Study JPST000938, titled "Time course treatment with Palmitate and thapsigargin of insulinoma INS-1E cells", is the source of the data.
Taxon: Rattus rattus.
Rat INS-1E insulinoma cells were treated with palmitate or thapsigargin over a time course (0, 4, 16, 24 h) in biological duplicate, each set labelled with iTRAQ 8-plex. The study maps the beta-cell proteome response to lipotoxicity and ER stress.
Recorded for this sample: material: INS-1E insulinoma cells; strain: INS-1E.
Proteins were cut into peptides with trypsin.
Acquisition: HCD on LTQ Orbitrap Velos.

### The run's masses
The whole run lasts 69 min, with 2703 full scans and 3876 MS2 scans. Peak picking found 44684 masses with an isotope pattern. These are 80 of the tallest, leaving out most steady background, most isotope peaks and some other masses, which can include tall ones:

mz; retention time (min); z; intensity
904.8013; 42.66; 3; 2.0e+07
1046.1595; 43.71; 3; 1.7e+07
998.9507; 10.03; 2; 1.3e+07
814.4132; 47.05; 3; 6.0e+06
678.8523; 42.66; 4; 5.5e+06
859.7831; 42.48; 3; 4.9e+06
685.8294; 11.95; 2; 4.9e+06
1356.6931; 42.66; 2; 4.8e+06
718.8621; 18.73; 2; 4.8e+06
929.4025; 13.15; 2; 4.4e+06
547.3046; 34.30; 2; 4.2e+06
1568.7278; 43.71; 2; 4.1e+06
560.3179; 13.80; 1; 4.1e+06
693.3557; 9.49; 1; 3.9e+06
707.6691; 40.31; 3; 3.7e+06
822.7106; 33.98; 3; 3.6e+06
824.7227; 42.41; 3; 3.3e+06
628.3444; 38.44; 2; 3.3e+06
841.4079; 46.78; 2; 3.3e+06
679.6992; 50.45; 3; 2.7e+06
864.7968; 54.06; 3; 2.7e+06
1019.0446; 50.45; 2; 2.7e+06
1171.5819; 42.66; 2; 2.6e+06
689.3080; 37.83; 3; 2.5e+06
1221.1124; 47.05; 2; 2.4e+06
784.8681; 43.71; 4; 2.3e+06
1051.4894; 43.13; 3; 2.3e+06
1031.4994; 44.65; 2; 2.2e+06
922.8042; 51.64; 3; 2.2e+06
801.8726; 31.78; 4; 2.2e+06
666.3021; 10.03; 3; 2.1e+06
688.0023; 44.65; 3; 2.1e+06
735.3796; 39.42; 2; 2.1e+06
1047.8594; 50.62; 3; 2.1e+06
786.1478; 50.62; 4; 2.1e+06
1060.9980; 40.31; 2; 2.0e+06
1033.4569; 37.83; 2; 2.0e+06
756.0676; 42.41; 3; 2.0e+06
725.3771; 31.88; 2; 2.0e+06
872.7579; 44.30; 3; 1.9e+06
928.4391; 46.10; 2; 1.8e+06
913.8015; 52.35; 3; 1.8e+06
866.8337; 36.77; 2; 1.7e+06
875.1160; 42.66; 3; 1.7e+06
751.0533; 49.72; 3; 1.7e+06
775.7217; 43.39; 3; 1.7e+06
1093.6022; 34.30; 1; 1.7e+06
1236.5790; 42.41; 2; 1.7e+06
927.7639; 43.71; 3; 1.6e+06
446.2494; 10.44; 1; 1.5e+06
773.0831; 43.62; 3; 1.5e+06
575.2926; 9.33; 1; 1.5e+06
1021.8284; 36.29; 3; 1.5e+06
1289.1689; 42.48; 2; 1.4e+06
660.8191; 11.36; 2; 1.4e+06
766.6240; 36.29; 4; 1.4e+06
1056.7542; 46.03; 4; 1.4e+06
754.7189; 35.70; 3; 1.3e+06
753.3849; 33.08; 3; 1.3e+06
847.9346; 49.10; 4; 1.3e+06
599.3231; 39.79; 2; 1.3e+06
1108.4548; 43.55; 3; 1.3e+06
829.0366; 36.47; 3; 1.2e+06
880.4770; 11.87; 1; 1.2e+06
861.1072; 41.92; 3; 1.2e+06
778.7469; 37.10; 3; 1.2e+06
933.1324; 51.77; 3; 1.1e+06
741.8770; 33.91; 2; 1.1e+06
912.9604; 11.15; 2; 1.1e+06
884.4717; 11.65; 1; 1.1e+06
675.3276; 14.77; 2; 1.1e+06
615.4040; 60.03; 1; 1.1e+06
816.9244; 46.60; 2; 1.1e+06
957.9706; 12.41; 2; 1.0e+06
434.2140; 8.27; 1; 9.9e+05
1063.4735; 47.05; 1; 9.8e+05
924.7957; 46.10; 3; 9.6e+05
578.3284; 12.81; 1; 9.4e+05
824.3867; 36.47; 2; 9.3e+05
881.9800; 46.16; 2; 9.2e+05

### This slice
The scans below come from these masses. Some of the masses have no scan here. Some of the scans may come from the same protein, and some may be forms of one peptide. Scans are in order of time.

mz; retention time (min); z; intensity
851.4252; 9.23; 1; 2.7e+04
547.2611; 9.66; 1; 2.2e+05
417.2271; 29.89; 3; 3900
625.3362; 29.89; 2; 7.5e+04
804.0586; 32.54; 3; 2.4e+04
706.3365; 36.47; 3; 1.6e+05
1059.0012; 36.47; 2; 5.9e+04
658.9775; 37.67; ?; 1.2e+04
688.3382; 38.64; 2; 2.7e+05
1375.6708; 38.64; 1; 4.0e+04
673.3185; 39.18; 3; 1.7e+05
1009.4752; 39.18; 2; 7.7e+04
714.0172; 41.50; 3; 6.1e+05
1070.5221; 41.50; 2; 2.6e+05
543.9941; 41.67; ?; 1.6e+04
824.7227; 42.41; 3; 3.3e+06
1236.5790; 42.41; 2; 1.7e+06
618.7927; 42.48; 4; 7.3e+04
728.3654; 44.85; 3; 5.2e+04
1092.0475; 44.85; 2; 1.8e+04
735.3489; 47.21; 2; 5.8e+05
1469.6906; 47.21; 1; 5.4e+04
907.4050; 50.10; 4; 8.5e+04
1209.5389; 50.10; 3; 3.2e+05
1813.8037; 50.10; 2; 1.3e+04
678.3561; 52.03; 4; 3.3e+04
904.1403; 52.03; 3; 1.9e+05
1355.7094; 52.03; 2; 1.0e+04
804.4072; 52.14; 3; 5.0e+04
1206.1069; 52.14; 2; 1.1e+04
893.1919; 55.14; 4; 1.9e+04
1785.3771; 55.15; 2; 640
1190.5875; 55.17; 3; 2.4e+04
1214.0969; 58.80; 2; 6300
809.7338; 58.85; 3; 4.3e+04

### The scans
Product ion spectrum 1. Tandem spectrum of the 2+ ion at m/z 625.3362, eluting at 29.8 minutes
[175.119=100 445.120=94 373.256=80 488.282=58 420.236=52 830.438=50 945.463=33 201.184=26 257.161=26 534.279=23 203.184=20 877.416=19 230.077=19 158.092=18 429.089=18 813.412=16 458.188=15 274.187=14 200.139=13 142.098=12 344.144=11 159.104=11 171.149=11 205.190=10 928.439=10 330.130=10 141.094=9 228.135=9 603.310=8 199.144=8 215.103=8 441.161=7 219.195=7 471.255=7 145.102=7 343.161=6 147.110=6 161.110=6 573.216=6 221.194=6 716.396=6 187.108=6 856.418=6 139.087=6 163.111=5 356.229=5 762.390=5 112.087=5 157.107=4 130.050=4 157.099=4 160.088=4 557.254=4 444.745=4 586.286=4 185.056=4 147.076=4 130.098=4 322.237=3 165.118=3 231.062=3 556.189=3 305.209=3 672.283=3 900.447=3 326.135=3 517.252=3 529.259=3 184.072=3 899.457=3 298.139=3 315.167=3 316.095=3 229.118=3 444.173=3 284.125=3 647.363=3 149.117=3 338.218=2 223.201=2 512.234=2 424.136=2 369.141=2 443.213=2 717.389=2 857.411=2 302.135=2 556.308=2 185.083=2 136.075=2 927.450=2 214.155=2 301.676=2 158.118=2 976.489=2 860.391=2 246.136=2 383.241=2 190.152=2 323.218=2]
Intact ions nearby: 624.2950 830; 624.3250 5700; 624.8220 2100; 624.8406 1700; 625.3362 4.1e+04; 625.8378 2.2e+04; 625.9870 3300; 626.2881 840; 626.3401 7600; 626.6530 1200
Best candidate: (+304.21)-N(+0.98)NIDDVVR
Probability correct: 99%
Other possibilities: none
From: Phosphatidylinositol 3,4,5-trisphosphate 3-phosphatase and dual-specificity protein phosphatase PTEN (Pten, O54857, Rattus norvegicus)
Peak identities: 112.087 imm R-NH3 | 157.107 y1-H2O | 158.092 y1-NH3 | 171.149 int VV-CO | 175.119 y1 | 187.108 int DV-CO | 199.144 int VV | 200.139 int NI-CO | 215.103 int DV | 228.135 int NI | 229.118 int ID | 231.062 int DD | 257.161 y2-NH3 | 274.187 y2 | 305.209 intact tag | 330.130 int DDV | 343.161 int NID | 344.144 int IDD | 356.229 y3-NH3 | 373.256 y3 | 420.236 b1 | 443.213 int IDDV | 458.188 int NIDD | 471.255 y4-NH3 | 488.282 y4 | 517.252 b2-NH3 | 534.279 b2 | 586.286 y5-NH3 | 603.310 y5 | 647.363 b3 | 716.396 y6 | 717.389 y6 isotope | 762.390 b4 | 813.412 y7-NH3 | 830.438 y7 | 860.391 b5-NH3 | 877.416 b5 | 976.489 b6

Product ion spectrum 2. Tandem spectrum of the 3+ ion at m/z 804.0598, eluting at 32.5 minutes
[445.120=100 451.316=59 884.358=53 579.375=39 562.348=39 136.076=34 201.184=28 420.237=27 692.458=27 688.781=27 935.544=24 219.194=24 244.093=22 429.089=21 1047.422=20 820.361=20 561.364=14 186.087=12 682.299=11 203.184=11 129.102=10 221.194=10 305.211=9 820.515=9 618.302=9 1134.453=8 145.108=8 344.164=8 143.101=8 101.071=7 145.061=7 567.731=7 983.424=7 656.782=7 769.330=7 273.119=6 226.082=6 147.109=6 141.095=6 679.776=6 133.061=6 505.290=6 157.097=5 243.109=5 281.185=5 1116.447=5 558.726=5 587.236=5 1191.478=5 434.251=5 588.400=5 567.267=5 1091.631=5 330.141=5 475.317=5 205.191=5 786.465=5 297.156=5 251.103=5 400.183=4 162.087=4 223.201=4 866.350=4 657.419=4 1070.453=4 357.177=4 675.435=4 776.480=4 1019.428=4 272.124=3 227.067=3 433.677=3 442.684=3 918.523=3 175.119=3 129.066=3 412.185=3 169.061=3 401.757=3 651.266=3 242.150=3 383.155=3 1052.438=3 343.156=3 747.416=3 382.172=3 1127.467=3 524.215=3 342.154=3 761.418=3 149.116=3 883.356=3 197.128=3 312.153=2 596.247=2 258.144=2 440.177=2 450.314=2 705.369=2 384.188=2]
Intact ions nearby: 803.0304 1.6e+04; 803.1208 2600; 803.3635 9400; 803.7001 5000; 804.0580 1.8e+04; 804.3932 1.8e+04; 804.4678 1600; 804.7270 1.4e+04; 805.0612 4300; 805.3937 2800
Best candidate: (+304.21)-DM(+15.99)DSDYSGQGVDQLQK(+304.21)
Probability correct: 99%
Other possibilities: none
From: Thymidylate synthase (Tyms, P45352, Rattus norvegicus)
Peak identities: 101.071 imm Q | 136.076 imm Y | 243.109 int GQG | 272.124 int GVD | 273.119 int SGQ | 305.211 intact tag | 330.141 int SGQG | 343.156 int VDQ | 357.177 int DQL | 400.183 int QGVD | 420.237 b1 | 451.316 y1 | 561.364 y2-H2O | 562.348 y2-NH3 | 567.267 b2 | 579.375 y2 | 618.302 b3-CH4SO | 675.435 y3-NH3 | 682.299 b3 | 692.458 y3 | 769.330 b4 | 820.361 b5-CH4SO | 820.515 y4 | 866.350 b5-H2O | 884.358 b5 | 918.523 y5-NH3 | 935.544 y5 | 983.424 b6-CH4SO | 1019.428 a6 | 1047.422 b6 | 1070.453 b7-CH4SO | 1091.631 y7 | 1116.447 b7-H2O | 1127.467 b8-CH4SO | 1134.453 b7 | 1191.478 b8

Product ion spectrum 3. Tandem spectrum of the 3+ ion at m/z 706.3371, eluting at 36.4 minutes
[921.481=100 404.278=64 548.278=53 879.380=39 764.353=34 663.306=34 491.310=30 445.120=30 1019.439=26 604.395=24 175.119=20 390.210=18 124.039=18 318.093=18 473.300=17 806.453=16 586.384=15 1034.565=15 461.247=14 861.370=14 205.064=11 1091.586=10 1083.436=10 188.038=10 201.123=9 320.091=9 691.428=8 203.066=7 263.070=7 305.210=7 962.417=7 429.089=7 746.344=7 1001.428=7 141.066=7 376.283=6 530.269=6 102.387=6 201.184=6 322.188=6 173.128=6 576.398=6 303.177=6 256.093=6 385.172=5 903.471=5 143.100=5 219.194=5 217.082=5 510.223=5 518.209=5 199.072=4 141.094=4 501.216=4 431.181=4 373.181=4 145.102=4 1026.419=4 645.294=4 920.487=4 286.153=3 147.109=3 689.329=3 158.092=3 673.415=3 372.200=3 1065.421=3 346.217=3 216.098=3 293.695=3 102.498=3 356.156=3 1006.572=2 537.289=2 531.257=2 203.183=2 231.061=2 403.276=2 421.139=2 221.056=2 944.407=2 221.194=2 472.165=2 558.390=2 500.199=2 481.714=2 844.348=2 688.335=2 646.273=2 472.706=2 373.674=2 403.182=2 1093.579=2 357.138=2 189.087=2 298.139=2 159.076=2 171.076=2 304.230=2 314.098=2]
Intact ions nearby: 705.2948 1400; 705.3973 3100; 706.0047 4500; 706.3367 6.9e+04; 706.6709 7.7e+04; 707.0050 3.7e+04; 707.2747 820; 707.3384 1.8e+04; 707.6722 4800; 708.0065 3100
Best candidate: (+304.21)-VSISDDIGM(+15.99)DTDSASQR
Probability correct: 99%
Other possibilities: none
From: Mediator of RNA polymerase II transcription subunit 13 (Med13, F1LXU0, Rattus norvegicus)
Peak identities: 141.066 int SA-H2O | 158.092 y1-NH3 | 159.076 int SA | 173.128 int SI-CO | 175.119 y1 | 189.087 int DT-CO | 199.072 int DT-H2O | 201.123 int SI | 203.066 int SD | 205.064 int GM(+15.99) | 216.098 int SQ | 217.082 int DT | 231.061 int DD | 263.070 int M(+15.99)D | 286.153 y2-NH3 | 303.177 y2 | 305.210 intact tag | 318.093 int SDD | 320.091 int GM(+15.99)D | 372.200 y3-H2O | 373.181 y3-NH3 | 373.674 y7-H2O++ | 376.283 a1 | 390.210 y3 | 403.182 int SISD | 404.278 b1 | 421.139 int GM(+15.99)DT | 431.181 int ISDD | 461.247 y4 | 473.300 b2-H2O | 491.310 b2 | 530.269 y5-H2O | 531.257 y5-NH3 | 548.278 y5 | 576.398 a3 | 586.384 b3-H2O | 604.395 b3 | 645.294 y6-H2O | 646.273 y6-NH3 | 663.306 y6 | 673.415 b4-H2O | 691.428 b4 | 746.344 y7-H2O | 764.353 y7 | 806.453 b5 | 861.370 y8-H2O | 879.380 y8 | 903.471 b6-H2O | 921.481 b6 | 962.417 y9-CH4SO | 1006.572 a7 | 1019.439 y10-CH4SO | 1026.419 y9 | 1034.565 b7 | 1065.421 y10-H2O | 1083.436 y10 | 1091.586 b8

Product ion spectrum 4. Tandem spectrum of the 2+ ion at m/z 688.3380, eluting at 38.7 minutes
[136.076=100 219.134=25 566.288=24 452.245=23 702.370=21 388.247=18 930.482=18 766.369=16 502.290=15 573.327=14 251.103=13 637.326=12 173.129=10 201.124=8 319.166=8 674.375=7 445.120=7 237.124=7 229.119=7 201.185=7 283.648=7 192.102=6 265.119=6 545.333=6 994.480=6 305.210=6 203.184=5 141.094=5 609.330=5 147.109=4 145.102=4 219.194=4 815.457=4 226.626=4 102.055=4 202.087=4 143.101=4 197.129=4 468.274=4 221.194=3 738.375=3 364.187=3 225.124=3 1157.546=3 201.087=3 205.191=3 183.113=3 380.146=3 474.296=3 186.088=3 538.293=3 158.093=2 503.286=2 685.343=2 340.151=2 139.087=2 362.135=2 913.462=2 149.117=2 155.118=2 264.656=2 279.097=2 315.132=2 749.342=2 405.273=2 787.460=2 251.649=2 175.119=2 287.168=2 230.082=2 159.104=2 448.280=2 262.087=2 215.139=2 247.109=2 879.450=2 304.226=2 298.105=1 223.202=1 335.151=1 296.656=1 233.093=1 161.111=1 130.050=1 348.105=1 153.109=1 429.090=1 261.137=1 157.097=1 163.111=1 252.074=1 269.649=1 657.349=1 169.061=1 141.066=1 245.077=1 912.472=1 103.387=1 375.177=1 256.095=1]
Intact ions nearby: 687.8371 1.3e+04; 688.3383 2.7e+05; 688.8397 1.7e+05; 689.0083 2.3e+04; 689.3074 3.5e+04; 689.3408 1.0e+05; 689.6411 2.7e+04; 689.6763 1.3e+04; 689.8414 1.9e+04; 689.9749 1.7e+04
Best candidate: (+304.21)-M(+15.99)NAELDYTV
Probability correct: 99%
Other possibilities: none
From: Glycolipid transfer protein (GLTP, B0BNM9, Rattus norvegicus)
Peak identities: 102.055 imm E | 136.076 imm Y | 158.093 int NA-CO | 186.088 int NA | 201.087 int AE | 201.124 y2-H2O | 219.134 y2 | 229.119 int LD | 237.124 int YT-CO | 247.109 int YT-H2O | 251.103 int DY-CO | 265.119 int YT | 279.097 int DY | 305.210 intact tag | 315.132 int NAE | 362.135 int DYT-H2O | 364.187 y3-H2O | 380.146 int DYT | 452.245 b1 | 502.290 b2-CH4SO | 503.286 b2-CH4SO isotope | 538.293 a2 | 566.288 b2 | 573.327 b3-CH4SO | 609.330 a3 | 637.326 b3 | 702.370 b4-CH4SO | 738.375 a4 | 749.342 b4-NH3 | 766.369 b4 | 815.457 b5-CH4SO | 879.450 b5 | 930.482 b6-CH4SO | 994.480 b6 | 1157.546 b7

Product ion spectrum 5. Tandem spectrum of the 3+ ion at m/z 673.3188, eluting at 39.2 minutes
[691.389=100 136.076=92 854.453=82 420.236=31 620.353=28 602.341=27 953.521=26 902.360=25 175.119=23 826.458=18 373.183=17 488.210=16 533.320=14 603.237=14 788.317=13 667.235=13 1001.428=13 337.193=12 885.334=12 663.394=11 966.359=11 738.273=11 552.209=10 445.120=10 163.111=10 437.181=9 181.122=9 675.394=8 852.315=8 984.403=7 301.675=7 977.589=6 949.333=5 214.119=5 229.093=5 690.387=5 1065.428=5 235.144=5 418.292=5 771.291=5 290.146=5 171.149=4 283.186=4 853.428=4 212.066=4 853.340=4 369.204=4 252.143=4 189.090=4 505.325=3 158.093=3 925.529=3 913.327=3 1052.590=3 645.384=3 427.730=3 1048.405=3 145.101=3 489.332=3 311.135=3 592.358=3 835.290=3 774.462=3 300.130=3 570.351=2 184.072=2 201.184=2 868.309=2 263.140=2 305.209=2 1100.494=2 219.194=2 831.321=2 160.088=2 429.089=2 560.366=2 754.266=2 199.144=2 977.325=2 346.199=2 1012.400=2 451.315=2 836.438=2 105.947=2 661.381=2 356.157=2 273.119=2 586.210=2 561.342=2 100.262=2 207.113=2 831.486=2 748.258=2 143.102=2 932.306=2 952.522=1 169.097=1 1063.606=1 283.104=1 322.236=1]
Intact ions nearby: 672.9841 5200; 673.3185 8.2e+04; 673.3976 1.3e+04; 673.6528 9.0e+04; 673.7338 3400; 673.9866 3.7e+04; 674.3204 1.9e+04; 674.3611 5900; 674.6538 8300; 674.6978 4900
Best candidate: (+304.21)-DLSAYVVNNADDM(+15.99)DR
Probability correct: 99%
Other possibilities: none
From: Kinesin-like protein (Kif3a, A0A8I6AP89, Rattus norvegicus)
Peak identities: 136.076 imm Y | 158.093 y1-NH3 | 171.149 int VV-CO | 175.119 y1 | 199.144 int VV | 214.119 int VN | 229.093 int NN | 235.144 int YV-CO | 263.140 int YV | 273.119 y2-NH3 | 290.146 y2 | 300.130 int NNA | 305.209 intact tag | 373.183 y3-CH4SO | 420.236 b1 | 437.181 y3 | 488.210 y4-CH4SO | 505.325 a2 | 533.320 b2 | 552.209 y4 | 592.358 a3 | 602.341 b3-H2O | 603.237 y5-CH4SO | 620.353 b3 | 663.394 a4 | 667.235 y5 | 691.389 b4 | 738.273 y6 | 788.317 y7-CH4SO | 826.458 a5 | 835.290 y7-NH3 | 836.438 b5-H2O | 852.315 y7 | 854.453 b5 | 902.360 y8-CH4SO | 925.529 a6 | 949.333 y8-NH3 | 953.521 b6 | 966.359 y8 | 1001.428 y9-CH4SO | 1048.405 y9-NH3 | 1052.590 b7 | 1065.428 y9 | 1100.494 y10-CH4SO

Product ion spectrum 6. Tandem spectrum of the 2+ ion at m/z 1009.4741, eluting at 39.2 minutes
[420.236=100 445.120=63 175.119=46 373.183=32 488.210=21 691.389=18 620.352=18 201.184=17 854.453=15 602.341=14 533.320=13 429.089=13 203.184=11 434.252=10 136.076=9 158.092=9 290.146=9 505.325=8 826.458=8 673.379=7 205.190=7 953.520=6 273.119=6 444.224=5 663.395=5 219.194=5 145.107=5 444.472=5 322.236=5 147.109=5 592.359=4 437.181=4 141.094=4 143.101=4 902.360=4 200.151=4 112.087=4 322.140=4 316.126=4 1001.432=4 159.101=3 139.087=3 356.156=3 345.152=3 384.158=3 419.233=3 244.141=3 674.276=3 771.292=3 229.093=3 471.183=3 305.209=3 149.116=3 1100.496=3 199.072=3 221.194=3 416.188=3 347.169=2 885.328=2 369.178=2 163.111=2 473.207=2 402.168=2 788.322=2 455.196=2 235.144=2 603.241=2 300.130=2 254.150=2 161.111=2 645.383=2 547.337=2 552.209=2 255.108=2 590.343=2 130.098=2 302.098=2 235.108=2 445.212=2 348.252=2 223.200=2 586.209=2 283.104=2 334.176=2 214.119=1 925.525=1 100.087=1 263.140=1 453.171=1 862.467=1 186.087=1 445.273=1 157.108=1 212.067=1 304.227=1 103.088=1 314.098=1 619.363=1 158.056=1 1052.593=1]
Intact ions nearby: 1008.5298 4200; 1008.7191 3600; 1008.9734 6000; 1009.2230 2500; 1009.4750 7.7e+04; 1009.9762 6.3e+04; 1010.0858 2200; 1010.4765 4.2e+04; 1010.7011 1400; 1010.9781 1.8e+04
The same neutral mass as scan 5, in a different charge state and at about the same time. Shared peaks include scan 5's b4, b5, b6, b7, y1, y2, y3 and y4.
Best candidate: (+304.21)-DLSAYVVNNADDM(+15.99)DR
Probability correct: 99%
Other possibilities: none
From: Kinesin-like protein (Kif3a, A0A8I6AP89, Rattus norvegicus)
Peak identities: 112.087 imm R-NH3 | 136.076 imm Y | 157.108 y1-H2O | 158.092 y1-NH3 | 175.119 y1 | 186.087 int NA | 214.119 int VN | 229.093 int NN | 235.108 int AY | 235.144 int YV-CO | 263.140 int YV | 273.119 y2-NH3 | 290.146 y2 | 300.130 int NNA | 302.098 int ADD | 305.209 intact tag | 322.140 int SAY | 334.176 int AYV | 373.183 y3-CH4SO | 420.236 b1 | 437.181 y3 | 488.210 y4-CH4SO | 505.325 a2 | 533.320 b2 | 552.209 y4 | 592.359 a3 | 602.341 b3-H2O | 603.241 y5-CH4SO | 620.352 b3 | 663.395 a4 | 673.379 b4-H2O | 674.276 y6-CH4SO | 691.389 b4 | 788.322 y7-CH4SO | 826.458 a5 | 854.453 b5 | 902.360 y8-CH4SO | 925.525 a6 | 953.520 b6 | 1001.432 y9-CH4SO | 1052.593 b7 | 1100.496 y10-CH4SO

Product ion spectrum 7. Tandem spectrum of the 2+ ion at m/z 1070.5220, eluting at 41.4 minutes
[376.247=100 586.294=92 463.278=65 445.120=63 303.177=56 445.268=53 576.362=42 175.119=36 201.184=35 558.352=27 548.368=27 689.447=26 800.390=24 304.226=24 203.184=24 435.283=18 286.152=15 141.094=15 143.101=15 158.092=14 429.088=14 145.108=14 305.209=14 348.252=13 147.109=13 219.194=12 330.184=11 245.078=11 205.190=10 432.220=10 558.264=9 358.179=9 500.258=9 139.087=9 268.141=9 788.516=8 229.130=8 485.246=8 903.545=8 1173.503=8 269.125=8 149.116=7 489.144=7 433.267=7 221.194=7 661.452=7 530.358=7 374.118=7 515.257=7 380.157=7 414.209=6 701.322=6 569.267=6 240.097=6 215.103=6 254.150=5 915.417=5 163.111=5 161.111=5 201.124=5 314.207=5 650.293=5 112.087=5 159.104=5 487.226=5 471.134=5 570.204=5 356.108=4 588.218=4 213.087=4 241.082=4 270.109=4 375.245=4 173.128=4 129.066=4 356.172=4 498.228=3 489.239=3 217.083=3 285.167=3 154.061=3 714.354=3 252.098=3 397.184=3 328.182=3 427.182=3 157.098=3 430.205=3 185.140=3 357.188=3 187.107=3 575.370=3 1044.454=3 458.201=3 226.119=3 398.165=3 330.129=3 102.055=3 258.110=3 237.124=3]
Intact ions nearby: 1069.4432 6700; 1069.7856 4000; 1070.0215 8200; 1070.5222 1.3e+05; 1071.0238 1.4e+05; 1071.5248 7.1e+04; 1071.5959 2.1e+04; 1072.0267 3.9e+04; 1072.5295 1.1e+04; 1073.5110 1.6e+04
Best candidate: (+304.21)-ASLLVDEEDVDAM(+15.99)EQR
Probability correct: 99%
Other possibilities: none
From: Nuclear pore complex protein Nup98-Nup96 (Nup98, P49793, Rattus norvegicus)
Peak identities: 102.055 imm E | 112.087 imm R-NH3 | 158.092 y1-NH3 | 173.128 int SL-CO | 175.119 y1 | 187.107 int VD-CO | 201.124 int SL | 215.103 int VD | 217.083 int DE-CO | 240.097 int EQ-H2O | 245.078 int DE | 258.110 int EQ | 285.167 y2-H2O | 286.152 y2-NH3 | 303.177 y2 | 305.209 intact tag | 314.207 int SLL | 328.182 int LVD | 330.129 int DVD | 348.252 a1 | 356.108 int DEE-H2O | 374.118 int DEE | 376.247 b1 | 414.209 y3-H2O | 432.220 y3 | 435.283 a2 | 445.268 b2-H2O | 463.278 b2 | 489.144 int DEED | 515.257 y4-CH4SO | 548.368 a3 | 558.352 b3-H2O | 576.362 b3 | 586.294 y5-CH4SO | 650.293 y5 | 661.452 a4 | 689.447 b4 | 701.322 y6-CH4SO | 788.516 b5 | 800.390 y7-CH4SO | 903.545 b6 | 915.417 y8-CH4SO | 1044.454 y9-CH4SO | 1173.503 y10-CH4SO

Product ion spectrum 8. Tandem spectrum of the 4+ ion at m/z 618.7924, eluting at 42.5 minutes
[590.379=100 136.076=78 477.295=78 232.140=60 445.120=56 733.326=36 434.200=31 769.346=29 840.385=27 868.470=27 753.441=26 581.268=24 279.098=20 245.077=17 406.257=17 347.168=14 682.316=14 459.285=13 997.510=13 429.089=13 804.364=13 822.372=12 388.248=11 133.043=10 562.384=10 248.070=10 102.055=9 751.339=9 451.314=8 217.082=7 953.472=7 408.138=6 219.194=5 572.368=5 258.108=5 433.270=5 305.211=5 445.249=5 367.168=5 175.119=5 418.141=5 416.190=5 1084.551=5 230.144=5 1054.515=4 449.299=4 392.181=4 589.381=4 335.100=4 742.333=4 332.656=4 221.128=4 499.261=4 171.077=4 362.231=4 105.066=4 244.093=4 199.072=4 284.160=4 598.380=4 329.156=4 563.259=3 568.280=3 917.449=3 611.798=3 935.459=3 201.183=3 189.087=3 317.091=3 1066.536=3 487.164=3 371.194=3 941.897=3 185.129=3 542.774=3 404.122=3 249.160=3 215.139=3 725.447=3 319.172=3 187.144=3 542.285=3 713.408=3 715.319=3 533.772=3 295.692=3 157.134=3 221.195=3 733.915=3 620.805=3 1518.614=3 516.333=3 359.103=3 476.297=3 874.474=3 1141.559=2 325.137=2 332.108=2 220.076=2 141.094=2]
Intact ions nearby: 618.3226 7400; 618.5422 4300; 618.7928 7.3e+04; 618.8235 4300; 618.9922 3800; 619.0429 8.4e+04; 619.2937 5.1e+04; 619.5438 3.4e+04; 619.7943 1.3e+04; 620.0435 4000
Best candidate: (+304.21)-TALYDESC(+57.02)SSTLASTFSN(+0.98)GR
Probability correct: 99%
Other possibilities: none
From: Neuroendocrine convertase 2 (Pcsk2, P28841, Rattus norvegicus)
Peak identities: 102.055 imm E | 133.043 imm C(cam) | 136.076 imm Y | 157.134 int AL-CO | 171.077 int ST-H2O | 175.119 y1 | 185.129 int AL | 187.144 int TL-CO | 189.087 int ST | 199.072 int ES-H2O | 215.139 int TL | 217.082 int ES | 220.076 int SC(+57.02)-CO | 232.140 y2 | 245.077 int DE | 248.070 int SC(+57.02) | 279.098 int YD | 305.211 intact tag | 317.091 int SC(+57.02)S-H2O | 329.156 y3-H2O | 332.108 int DES | 332.656 y6-H2O++ | 335.100 int SC(+57.02)S | 347.168 y3 | 392.181 int LYD | 406.257 b1 | 408.138 int YDE | 416.190 y4-H2O | 434.200 y4 | 449.299 a2 | 459.285 b2-H2O | 477.295 b2 | 562.384 a3 | 563.259 y5-H2O | 572.368 b3-H2O | 581.268 y5 | 590.379 b3 | 682.316 y6 | 725.447 a4 | 751.339 y7-H2O | 753.441 b4 | 769.346 y7 | 822.372 y8-H2O | 840.385 y8 | 868.470 b5 | 935.459 y9-H2O | 941.897 y17++ | 953.472 y9 | 997.510 b6 | 1054.515 y10 | 1066.536 b7-H2O | 1084.551 b7 | 1141.559 y11

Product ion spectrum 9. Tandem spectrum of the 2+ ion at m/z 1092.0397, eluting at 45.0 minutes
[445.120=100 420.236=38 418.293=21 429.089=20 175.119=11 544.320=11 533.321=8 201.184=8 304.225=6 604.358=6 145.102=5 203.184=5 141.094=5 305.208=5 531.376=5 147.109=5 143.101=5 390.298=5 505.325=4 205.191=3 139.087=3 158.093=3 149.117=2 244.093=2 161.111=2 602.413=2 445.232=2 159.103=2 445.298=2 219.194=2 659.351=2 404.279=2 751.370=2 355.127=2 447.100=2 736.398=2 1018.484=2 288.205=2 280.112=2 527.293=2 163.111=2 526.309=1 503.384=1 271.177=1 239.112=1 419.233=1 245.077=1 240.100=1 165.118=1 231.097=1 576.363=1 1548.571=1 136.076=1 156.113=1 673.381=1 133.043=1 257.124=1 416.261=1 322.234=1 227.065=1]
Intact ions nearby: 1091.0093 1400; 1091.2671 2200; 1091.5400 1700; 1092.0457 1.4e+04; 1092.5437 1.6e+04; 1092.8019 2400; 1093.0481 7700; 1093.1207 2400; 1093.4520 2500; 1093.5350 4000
Best candidate: (+304.21)-LLAEGFDDETEDQQLR
Probability correct: 99%
Other possibilities: none
From: AP-4 complex subunit epsilon (Ap4e1, A0ABK0M9P9, Rattus norvegicus)
Peak identities: 158.093 y1-NH3 | 175.119 y1 | 271.177 y2-NH3 | 288.205 y2 | 305.208 intact tag | 390.298 a1 | 416.261 y3 | 418.293 b1 | 503.384 a2 | 526.309 y4-H2O | 527.293 y4-NH3 | 531.376 b2 | 544.320 y4 | 602.413 b3 | 659.351 y5 | 1018.484 y8

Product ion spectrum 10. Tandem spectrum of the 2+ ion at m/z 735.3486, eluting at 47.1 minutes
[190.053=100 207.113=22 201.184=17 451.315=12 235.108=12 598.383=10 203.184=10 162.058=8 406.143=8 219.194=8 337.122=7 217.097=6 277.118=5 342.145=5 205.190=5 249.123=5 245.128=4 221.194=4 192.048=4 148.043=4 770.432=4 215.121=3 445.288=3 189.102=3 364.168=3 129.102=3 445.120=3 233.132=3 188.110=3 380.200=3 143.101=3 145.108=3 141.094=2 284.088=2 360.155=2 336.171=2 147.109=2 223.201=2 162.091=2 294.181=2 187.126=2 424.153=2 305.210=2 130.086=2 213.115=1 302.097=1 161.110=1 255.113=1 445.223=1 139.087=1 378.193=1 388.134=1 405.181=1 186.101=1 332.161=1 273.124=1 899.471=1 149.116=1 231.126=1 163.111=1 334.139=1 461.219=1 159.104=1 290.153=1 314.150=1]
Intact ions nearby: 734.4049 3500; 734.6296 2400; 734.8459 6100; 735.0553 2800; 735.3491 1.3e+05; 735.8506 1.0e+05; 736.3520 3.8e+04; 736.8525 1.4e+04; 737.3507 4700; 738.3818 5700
Best candidate: (+42.01)-M(+15.99)FSFEGDFK(+304.21)
Probability correct: 99%
Other possibilities: none
From: Ubiquitin-protein ligase E3C (Ube3c, D3ZHB7, Rattus norvegicus)
Peak identities: 162.058 a1 | 190.053 b1 | 207.113 int FS-CO | 217.097 int FS-H2O | 235.108 int FS | 249.123 int FE-CO | 273.124 b2-CH4SO | 277.118 int FE | 284.088 int EGD-H2O | 302.097 int EGD | 305.210 intact tag | 334.139 int FEG | 337.122 b2 | 360.155 b3-CH4SO | 406.143 b3-H2O | 424.153 b3 | 451.315 y1 | 598.383 y2 | 770.432 y4 | 899.471 y5

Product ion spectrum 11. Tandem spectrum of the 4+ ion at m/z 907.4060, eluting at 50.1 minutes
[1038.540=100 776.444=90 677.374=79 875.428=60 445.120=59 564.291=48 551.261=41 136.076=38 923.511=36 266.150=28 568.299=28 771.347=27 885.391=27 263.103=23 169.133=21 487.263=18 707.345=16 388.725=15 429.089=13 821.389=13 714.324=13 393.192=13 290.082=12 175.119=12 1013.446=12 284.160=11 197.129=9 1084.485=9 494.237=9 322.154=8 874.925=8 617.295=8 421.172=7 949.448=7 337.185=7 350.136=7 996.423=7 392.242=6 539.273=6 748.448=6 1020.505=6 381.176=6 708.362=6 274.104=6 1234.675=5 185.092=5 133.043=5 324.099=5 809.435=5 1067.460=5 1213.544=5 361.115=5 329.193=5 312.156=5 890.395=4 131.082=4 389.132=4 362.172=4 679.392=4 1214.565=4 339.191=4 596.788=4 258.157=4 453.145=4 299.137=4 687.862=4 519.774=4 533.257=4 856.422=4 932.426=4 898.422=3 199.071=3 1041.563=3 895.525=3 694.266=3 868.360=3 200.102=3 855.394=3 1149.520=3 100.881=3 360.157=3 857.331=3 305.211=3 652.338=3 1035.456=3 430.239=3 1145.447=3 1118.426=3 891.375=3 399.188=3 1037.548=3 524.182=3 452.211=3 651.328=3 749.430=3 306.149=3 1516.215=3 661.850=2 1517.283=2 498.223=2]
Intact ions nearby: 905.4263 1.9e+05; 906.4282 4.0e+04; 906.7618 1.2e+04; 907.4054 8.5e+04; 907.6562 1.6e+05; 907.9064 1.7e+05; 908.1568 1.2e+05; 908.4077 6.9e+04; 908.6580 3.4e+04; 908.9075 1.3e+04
Best candidate: (+304.21)-SGDLVFDPVSAFDSGEYYC(+57.02)EAQNGYGTAM(+15.99)R
Probability correct: 99%
Other possibilities: none
From: Junctional adhesion molecule A (F11r, Q9JHY1, Rattus norvegicus)
Peak identities: 133.043 imm C(cam) | 136.076 imm Y | 169.133 int PV-CO | 175.119 y1 | 197.129 int PV | 200.102 int AQ | 258.157 y2-CH4SO | 263.103 int FD | 266.150 int PVS-H2O | 274.104 int SGE | 284.160 int PVS | 290.082 int C(+57.02)E | 305.211 intact tag | 306.149 int SAF | 312.156 int DPV | 322.154 y2 | 324.099 int YC(+57.02) | 329.193 y3-CH4SO | 350.136 int FDS | 360.157 int FDP | 361.115 int C(+57.02)EA | 362.172 int VFD | 389.132 int DSGE | 392.242 b1 | 393.192 y3 | 399.188 int DPVS | 421.172 int SAFD | 430.239 y4-CH4SO | 453.145 int YC(+57.02)E | 487.263 y5-CH4SO | 494.237 y4 | 498.223 y9-H2O++ | 524.182 int YC(+57.02)EA | 533.257 y5-H2O | 551.261 y5 | 564.291 b3 | 617.295 int PVSAFD | 677.374 b4 | 707.345 y7-CH4SO | 714.324 y6 | 748.448 a5 | 771.347 y7 | 776.444 b5 | 821.389 y8-CH4SO | 868.360 y8-NH3 | 885.391 y8 | 895.525 a6 | 923.511 b6 | 949.448 y9-CH4SO | 996.423 y9-NH3 | 1013.446 y9 | 1038.540 b7 | 1067.460 y10-NH3 | 1084.485 y10 | 1149.520 y11-CH4SO | 1234.675 b9

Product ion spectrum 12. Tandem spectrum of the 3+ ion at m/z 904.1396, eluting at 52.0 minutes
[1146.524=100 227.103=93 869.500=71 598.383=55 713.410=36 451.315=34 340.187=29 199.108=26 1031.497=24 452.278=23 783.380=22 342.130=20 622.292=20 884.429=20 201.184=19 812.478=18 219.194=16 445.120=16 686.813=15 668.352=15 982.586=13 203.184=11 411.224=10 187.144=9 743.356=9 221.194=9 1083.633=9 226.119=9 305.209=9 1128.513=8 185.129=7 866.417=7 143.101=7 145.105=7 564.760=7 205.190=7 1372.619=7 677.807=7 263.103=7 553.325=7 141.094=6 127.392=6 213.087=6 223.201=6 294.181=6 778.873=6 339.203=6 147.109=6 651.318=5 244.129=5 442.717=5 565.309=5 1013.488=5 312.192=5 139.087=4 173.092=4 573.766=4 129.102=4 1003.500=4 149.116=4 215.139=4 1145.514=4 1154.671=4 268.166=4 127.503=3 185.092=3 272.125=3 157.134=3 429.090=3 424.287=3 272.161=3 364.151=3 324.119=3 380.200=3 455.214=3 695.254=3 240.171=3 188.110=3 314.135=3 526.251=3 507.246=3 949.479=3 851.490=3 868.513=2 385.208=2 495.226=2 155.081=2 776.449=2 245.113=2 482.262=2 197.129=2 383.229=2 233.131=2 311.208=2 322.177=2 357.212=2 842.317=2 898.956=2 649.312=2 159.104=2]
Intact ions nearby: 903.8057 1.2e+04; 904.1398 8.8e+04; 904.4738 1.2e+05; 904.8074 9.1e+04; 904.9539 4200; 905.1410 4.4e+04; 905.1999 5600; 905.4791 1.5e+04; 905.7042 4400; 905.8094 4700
Best candidate: (+304.21)-FTDDTFDPELAATIGVDFK(+304.21)
Probability correct: 99%
Other possibilities: none
From: Ras-related protein Rab-18 (Rab18, Q5EB77, Rattus norvegicus)
Peak identities: 155.081 int AT-H2O | 157.134 int LA-CO | 173.092 int AT | 185.092 int DP-CO | 185.129 int LA | 187.144 int TI-CO | 197.129 int TI-H2O | 199.108 int PE-CO | 213.087 int DP | 215.139 int TI | 226.119 int AAT-H2O | 227.103 int PE | 244.129 int AAT | 263.103 int FD | 272.125 int GVD | 272.161 int TIG | 305.209 intact tag | 322.177 int PEL-H2O | 324.119 int DPE-H2O | 340.187 int PEL | 342.130 int DPE | 357.212 y3++ | 364.151 int DTF | 385.208 int ELAA | 411.224 int PELA | 424.287 a1 | 451.315 y1 | 452.278 b1 | 455.214 int DPEL | 482.262 int PELAA | 553.325 b2 | 598.383 y2 | 668.352 b3 | 713.410 y3 | 783.380 b4 | 812.478 y4 | 851.490 y5-H2O | 866.417 b5-H2O | 869.500 y5 | 884.429 b5 | 982.586 y6 | 1003.500 a6 | 1013.488 b6-H2O | 1031.497 b6 | 1083.633 y7 | 1128.513 b7-H2O | 1146.524 b7 | 1154.671 y8 | 1372.619 b9

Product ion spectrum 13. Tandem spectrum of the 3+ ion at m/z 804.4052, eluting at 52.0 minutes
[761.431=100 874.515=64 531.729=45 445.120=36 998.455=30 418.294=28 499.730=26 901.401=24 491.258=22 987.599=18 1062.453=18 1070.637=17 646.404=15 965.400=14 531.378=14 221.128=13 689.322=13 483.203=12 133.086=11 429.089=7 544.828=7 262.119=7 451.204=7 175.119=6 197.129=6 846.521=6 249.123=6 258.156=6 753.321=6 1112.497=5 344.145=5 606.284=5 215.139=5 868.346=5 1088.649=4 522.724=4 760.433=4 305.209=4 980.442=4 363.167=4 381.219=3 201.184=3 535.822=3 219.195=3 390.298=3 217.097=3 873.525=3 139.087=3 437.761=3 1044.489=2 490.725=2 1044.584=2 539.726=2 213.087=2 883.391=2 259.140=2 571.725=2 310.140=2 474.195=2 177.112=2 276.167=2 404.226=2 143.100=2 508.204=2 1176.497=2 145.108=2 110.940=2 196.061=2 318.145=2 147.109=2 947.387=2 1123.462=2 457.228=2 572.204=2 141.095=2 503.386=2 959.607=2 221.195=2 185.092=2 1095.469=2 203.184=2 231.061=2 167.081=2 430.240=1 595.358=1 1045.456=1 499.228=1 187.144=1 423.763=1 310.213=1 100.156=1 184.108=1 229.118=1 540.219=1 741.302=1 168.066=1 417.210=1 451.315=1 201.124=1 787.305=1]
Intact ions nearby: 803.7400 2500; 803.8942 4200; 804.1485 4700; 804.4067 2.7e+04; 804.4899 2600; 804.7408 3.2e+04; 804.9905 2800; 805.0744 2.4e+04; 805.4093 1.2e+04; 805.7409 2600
Best candidate: (+304.21)-LLDDIITFNPPDM(+15.99)DSQTR
Probability correct: 99%
Other possibilities: none
From: Ectopic P-granules 5 autophagy tethering factor (Epg5, A0A0G2JZ84, Rattus norvegicus)
Peak identities: 175.119 y1 | 185.092 int PD-CO | 187.144 int IT-CO | 197.129 int IT-H2O | 201.124 int LD-CO | 213.087 int PD | 215.139 int IT | 221.128 int TF-CO | 229.118 int LD | 231.061 int DD | 249.123 int TF | 258.156 y2-H2O | 259.140 y2-NH3 | 262.119 int FN | 276.167 y2 | 305.209 intact tag | 310.140 int PPD | 344.145 int LDD | 363.167 int TFN | 390.298 a1 | 404.226 y3 | 418.294 b1 | 451.204 y8-CH4SO++ | 457.228 int LDDI | 474.195 y8-H2O++ | 483.203 y8++ | 491.258 y4 | 499.730 y9-CH4SO++ | 503.386 a2 | 522.724 y9-H2O++ | 531.378 b2 | 531.729 y9++ | 572.204 int PPDM(+15.99)D | 606.284 y5 | 646.404 b3 | 689.322 y6-CH4SO | 753.321 y6 | 761.431 b4 | 846.521 a5 | 868.346 y7 | 874.515 b5 | 901.401 y8-CH4SO | 947.387 y8-H2O | 959.607 a6 | 965.400 y8 | 987.599 b6 | 998.455 y9-CH4SO | 1062.453 y9 | 1070.637 b7-H2O | 1088.649 b7 | 1112.497 y10-CH4SO | 1176.497 y10

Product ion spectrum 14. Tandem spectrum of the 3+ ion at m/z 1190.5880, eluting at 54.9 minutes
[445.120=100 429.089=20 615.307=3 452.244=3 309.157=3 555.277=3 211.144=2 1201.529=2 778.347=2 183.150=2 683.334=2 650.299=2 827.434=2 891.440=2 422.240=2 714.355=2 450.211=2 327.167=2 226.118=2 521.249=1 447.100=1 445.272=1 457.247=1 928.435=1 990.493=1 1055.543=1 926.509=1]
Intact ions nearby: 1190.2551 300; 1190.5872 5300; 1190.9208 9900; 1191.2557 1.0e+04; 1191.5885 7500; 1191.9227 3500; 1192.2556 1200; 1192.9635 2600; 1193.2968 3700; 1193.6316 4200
Best candidate: (+304.21)-M(+15.99)YPTDDSAPLPAGTLDQPLFEVIQEAM(+15.99)QR
Probability correct: 90%
Other possibilities: none
From: Glycogen debranching enzyme (Agl, A6HVA9, Rattus norvegicus)
Peak identities: 450.211 y3 | 452.244 b1 | 457.247 y4-CH4SO | 521.249 y4 | 615.307 b2 | 650.299 y5 | 714.355 y6-CH4SO | 778.347 y6 | 827.434 y7-CH4SO | 891.440 y7 | 926.509 y8-CH4SO | 928.435 b5 | 990.493 y8 | 1055.543 y9-CH4SO | 1201.529 b8

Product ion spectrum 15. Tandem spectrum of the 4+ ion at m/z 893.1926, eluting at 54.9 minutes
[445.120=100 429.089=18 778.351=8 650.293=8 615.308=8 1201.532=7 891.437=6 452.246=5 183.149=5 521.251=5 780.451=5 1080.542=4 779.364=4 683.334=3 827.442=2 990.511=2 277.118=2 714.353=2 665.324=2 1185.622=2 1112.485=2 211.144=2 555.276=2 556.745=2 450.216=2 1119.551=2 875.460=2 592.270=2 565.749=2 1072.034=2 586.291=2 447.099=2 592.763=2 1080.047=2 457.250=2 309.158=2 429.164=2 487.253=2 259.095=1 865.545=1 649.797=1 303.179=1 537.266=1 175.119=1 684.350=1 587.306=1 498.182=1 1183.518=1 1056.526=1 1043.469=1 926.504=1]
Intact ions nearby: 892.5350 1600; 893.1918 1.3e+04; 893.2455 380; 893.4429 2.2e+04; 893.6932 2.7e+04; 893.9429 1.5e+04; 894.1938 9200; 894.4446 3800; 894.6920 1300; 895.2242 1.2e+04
Same neutral mass as scan 14, at another charge and at about the same time. Recurring here: scan 14's b2, b8, y3, y4, y5, y6, y7 and y8.
Best candidate: (+304.21)-M(+15.99)YPTDDSAPLPAGTLDQPLFEVIQEAM(+15.99)QR
Probability correct: 99%
Other possibilities: none
From: Glycogen debranching enzyme (Agl, A6HVA9, Rattus norvegicus)
Peak identities: 175.119 y1 | 303.179 y2 | 429.164 int PTDD | 450.216 y3 | 452.246 b1 | 457.250 y4-CH4SO | 487.253 int PLFE | 521.251 y4 | 555.276 int PAGTLD | 586.291 y5-CH4SO | 615.308 b2 | 650.293 y5 | 714.353 y6-CH4SO | 778.351 y6 | 779.364 y6 isotope | 827.442 y7-CH4SO | 891.437 y7 | 926.504 y8-CH4SO | 990.511 y8 | 1043.469 b6 | 1080.047 y19++ | 1080.542 y19++ isotope | 1112.485 b7-H2O | 1119.551 y9 | 1183.518 b8-H2O | 1201.532 b8

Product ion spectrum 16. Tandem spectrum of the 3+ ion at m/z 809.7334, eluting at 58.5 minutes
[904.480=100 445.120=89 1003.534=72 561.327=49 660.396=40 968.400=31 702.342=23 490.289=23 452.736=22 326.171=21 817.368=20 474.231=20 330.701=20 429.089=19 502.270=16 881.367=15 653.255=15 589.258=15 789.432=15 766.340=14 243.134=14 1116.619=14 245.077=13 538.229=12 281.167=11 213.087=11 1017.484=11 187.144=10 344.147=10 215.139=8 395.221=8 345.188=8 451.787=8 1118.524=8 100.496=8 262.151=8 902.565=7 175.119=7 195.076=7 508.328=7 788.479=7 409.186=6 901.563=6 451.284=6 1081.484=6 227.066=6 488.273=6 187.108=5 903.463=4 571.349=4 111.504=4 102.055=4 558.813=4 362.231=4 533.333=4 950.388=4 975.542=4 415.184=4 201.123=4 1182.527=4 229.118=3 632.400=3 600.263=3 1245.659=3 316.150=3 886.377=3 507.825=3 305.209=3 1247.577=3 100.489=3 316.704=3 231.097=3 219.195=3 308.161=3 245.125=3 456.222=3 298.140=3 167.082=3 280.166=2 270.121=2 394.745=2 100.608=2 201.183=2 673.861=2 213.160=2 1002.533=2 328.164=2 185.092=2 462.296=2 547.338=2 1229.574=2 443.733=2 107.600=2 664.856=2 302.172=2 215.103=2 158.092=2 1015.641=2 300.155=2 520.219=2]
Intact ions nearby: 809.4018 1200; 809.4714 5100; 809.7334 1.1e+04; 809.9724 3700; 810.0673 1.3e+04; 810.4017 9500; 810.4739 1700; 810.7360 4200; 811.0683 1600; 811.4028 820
Best candidate: (+304.21)-GQAVEDVLETLSDIDEM(+15.99)SR
Probability correct: 99%
Other possibilities: none
From: Integrator complex subunit 1 (Ints1, F1M8D7, Rattus norvegicus)
Peak identities: 102.055 imm E | 158.092 y1-NH3 | 175.119 y1 | 187.108 int DV-CO | 187.144 int TL-CO | 201.123 int LS | 213.087 int ET-H2O | 213.160 int VL | 215.103 int DV | 215.139 int TL | 227.066 int ED-H2O | 229.118 int VE | 231.097 int ET | 243.134 int LE | 245.077 int ED | 245.125 y2-NH3 | 262.151 y2 | 298.140 int LSD-H2O | 300.155 int AVE | 302.172 int TLS | 305.209 intact tag | 316.150 int LSD | 344.147 int VED | 345.188 y3-CH4SO | 362.231 b1 | 409.186 y3 | 415.184 int AVED | 462.296 a2 | 474.231 y4-CH4SO | 490.289 b2 | 520.219 y4-H2O | 533.333 a3 | 538.229 y4 | 561.327 b3 | 589.258 y5-CH4SO | 632.400 a4 | 653.255 y5 | 660.396 b4 | 702.342 y6-CH4SO | 766.340 y6 | 789.432 b5 | 817.368 y7-CH4SO | 881.367 y7 | 950.388 y8-H2O | 968.400 y8 | 975.542 a7 | 1003.534 b7 | 1017.484 y9-CH4SO | 1081.484 y9 | 1116.619 b8 | 1118.524 y10-CH4SO | 1182.527 y10 | 1245.659 b9 | 1247.577 y11-CH4SO

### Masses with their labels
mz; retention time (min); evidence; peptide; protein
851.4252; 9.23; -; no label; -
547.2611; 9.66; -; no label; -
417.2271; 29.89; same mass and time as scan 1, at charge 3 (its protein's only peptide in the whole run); (+304.21)-N(+0.98)NIDDVVR; Pten (rests on one peptide)
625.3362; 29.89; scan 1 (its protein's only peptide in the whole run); (+304.21)-N(+0.98)NIDDVVR; Pten (rests on one peptide)
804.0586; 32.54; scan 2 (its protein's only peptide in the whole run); (+304.21)-DM(+15.99)DSDYSGQGVDQLQK(+304.21); Tyms (rests on one peptide)
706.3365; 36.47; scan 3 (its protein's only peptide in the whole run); (+304.21)-VSISDDIGM(+15.99)DTDSASQR; Med13 (rests on one peptide)
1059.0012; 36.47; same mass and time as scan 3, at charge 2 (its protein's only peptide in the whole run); (+304.21)-VSISDDIGM(+15.99)DTDSASQR; Med13 (rests on one peptide)
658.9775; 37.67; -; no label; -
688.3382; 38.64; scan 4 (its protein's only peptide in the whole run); (+304.21)-M(+15.99)NAELDYTV; GLTP (rests on one peptide)
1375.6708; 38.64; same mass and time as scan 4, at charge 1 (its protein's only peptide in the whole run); (+304.21)-M(+15.99)NAELDYTV; GLTP (rests on one peptide)
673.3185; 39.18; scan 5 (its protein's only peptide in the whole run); (+304.21)-DLSAYVVNNADDM(+15.99)DR; Kif3a (rests on one peptide)
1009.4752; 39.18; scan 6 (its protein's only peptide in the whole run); (+304.21)-DLSAYVVNNADDM(+15.99)DR; Kif3a (rests on one peptide)
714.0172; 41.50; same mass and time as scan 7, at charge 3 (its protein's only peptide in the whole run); (+304.21)-ASLLVDEEDVDAM(+15.99)EQR; Nup98 (rests on one peptide)
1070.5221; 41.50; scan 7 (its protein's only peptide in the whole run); (+304.21)-ASLLVDEEDVDAM(+15.99)EQR; Nup98 (rests on one peptide)
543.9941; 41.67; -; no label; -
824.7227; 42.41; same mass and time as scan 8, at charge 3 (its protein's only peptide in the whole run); (+304.21)-TALYDESC(+57.02)SSTLASTFSN(+0.98)GR; Pcsk2 (rests on one peptide)
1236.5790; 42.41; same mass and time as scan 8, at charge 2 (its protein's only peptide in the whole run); (+304.21)-TALYDESC(+57.02)SSTLASTFSN(+0.98)GR; Pcsk2 (rests on one peptide)
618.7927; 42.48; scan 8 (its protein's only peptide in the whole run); (+304.21)-TALYDESC(+57.02)SSTLASTFSN(+0.98)GR; Pcsk2 (rests on one peptide)
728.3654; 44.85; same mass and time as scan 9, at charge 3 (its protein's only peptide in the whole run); (+304.21)-LLAEGFDDETEDQQLR; Ap4e1 (rests on one peptide)
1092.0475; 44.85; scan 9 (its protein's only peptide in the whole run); (+304.21)-LLAEGFDDETEDQQLR; Ap4e1 (rests on one peptide)
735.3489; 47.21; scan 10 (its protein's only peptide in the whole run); (+42.01)-M(+15.99)FSFEGDFK(+304.21); Ube3c (rests on one peptide)
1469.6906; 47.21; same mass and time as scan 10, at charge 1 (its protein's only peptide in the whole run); (+42.01)-M(+15.99)FSFEGDFK(+304.21); Ube3c (rests on one peptide)
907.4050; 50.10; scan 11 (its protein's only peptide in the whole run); (+304.21)-SGDLVFDPVSAFDSGEYYC(+57.02)EAQNGYGTAM(+15.99)R; F11r (rests on one peptide)
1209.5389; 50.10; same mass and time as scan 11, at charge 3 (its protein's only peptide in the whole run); (+304.21)-SGDLVFDPVSAFDSGEYYC(+57.02)EAQNGYGTAM(+15.99)R; F11r (rests on one peptide)
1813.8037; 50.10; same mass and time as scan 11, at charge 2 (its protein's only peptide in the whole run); (+304.21)-SGDLVFDPVSAFDSGEYYC(+57.02)EAQNGYGTAM(+15.99)R; F11r (rests on one peptide)
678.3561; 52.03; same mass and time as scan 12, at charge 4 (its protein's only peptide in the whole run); (+304.21)-FTDDTFDPELAATIGVDFK(+304.21); Rab18 (rests on one peptide)
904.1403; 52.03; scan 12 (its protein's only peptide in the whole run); (+304.21)-FTDDTFDPELAATIGVDFK(+304.21); Rab18 (rests on one peptide)
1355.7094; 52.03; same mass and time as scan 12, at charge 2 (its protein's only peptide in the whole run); (+304.21)-FTDDTFDPELAATIGVDFK(+304.21); Rab18 (rests on one peptide)
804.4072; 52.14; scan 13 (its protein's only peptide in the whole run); (+304.21)-LLDDIITFNPPDM(+15.99)DSQTR; Epg5 (rests on one peptide)
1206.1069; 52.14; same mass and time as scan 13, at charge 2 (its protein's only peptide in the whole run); (+304.21)-LLDDIITFNPPDM(+15.99)DSQTR; Epg5 (rests on one peptide)
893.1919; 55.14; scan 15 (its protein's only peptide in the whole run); (+304.21)-M(+15.99)YPTDDSAPLPAGTLDQPLFEVIQEAM(+15.99)QR; Agl (rests on one peptide)
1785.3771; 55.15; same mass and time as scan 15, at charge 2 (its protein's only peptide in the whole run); (+304.21)-M(+15.99)YPTDDSAPLPAGTLDQPLFEVIQEAM(+15.99)QR; Agl (rests on one peptide)
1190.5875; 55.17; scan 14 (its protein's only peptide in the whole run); (+304.21)-M(+15.99)YPTDDSAPLPAGTLDQPLFEVIQEAM(+15.99)QR; Agl (rests on one peptide)
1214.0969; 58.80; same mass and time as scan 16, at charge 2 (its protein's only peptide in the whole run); (+304.21)-GQAVEDVLETLSDIDEM(+15.99)SR; Ints1 (rests on one peptide)
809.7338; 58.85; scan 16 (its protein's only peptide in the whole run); (+304.21)-GQAVEDVLETLSDIDEM(+15.99)SR; Ints1 (rests on one peptide)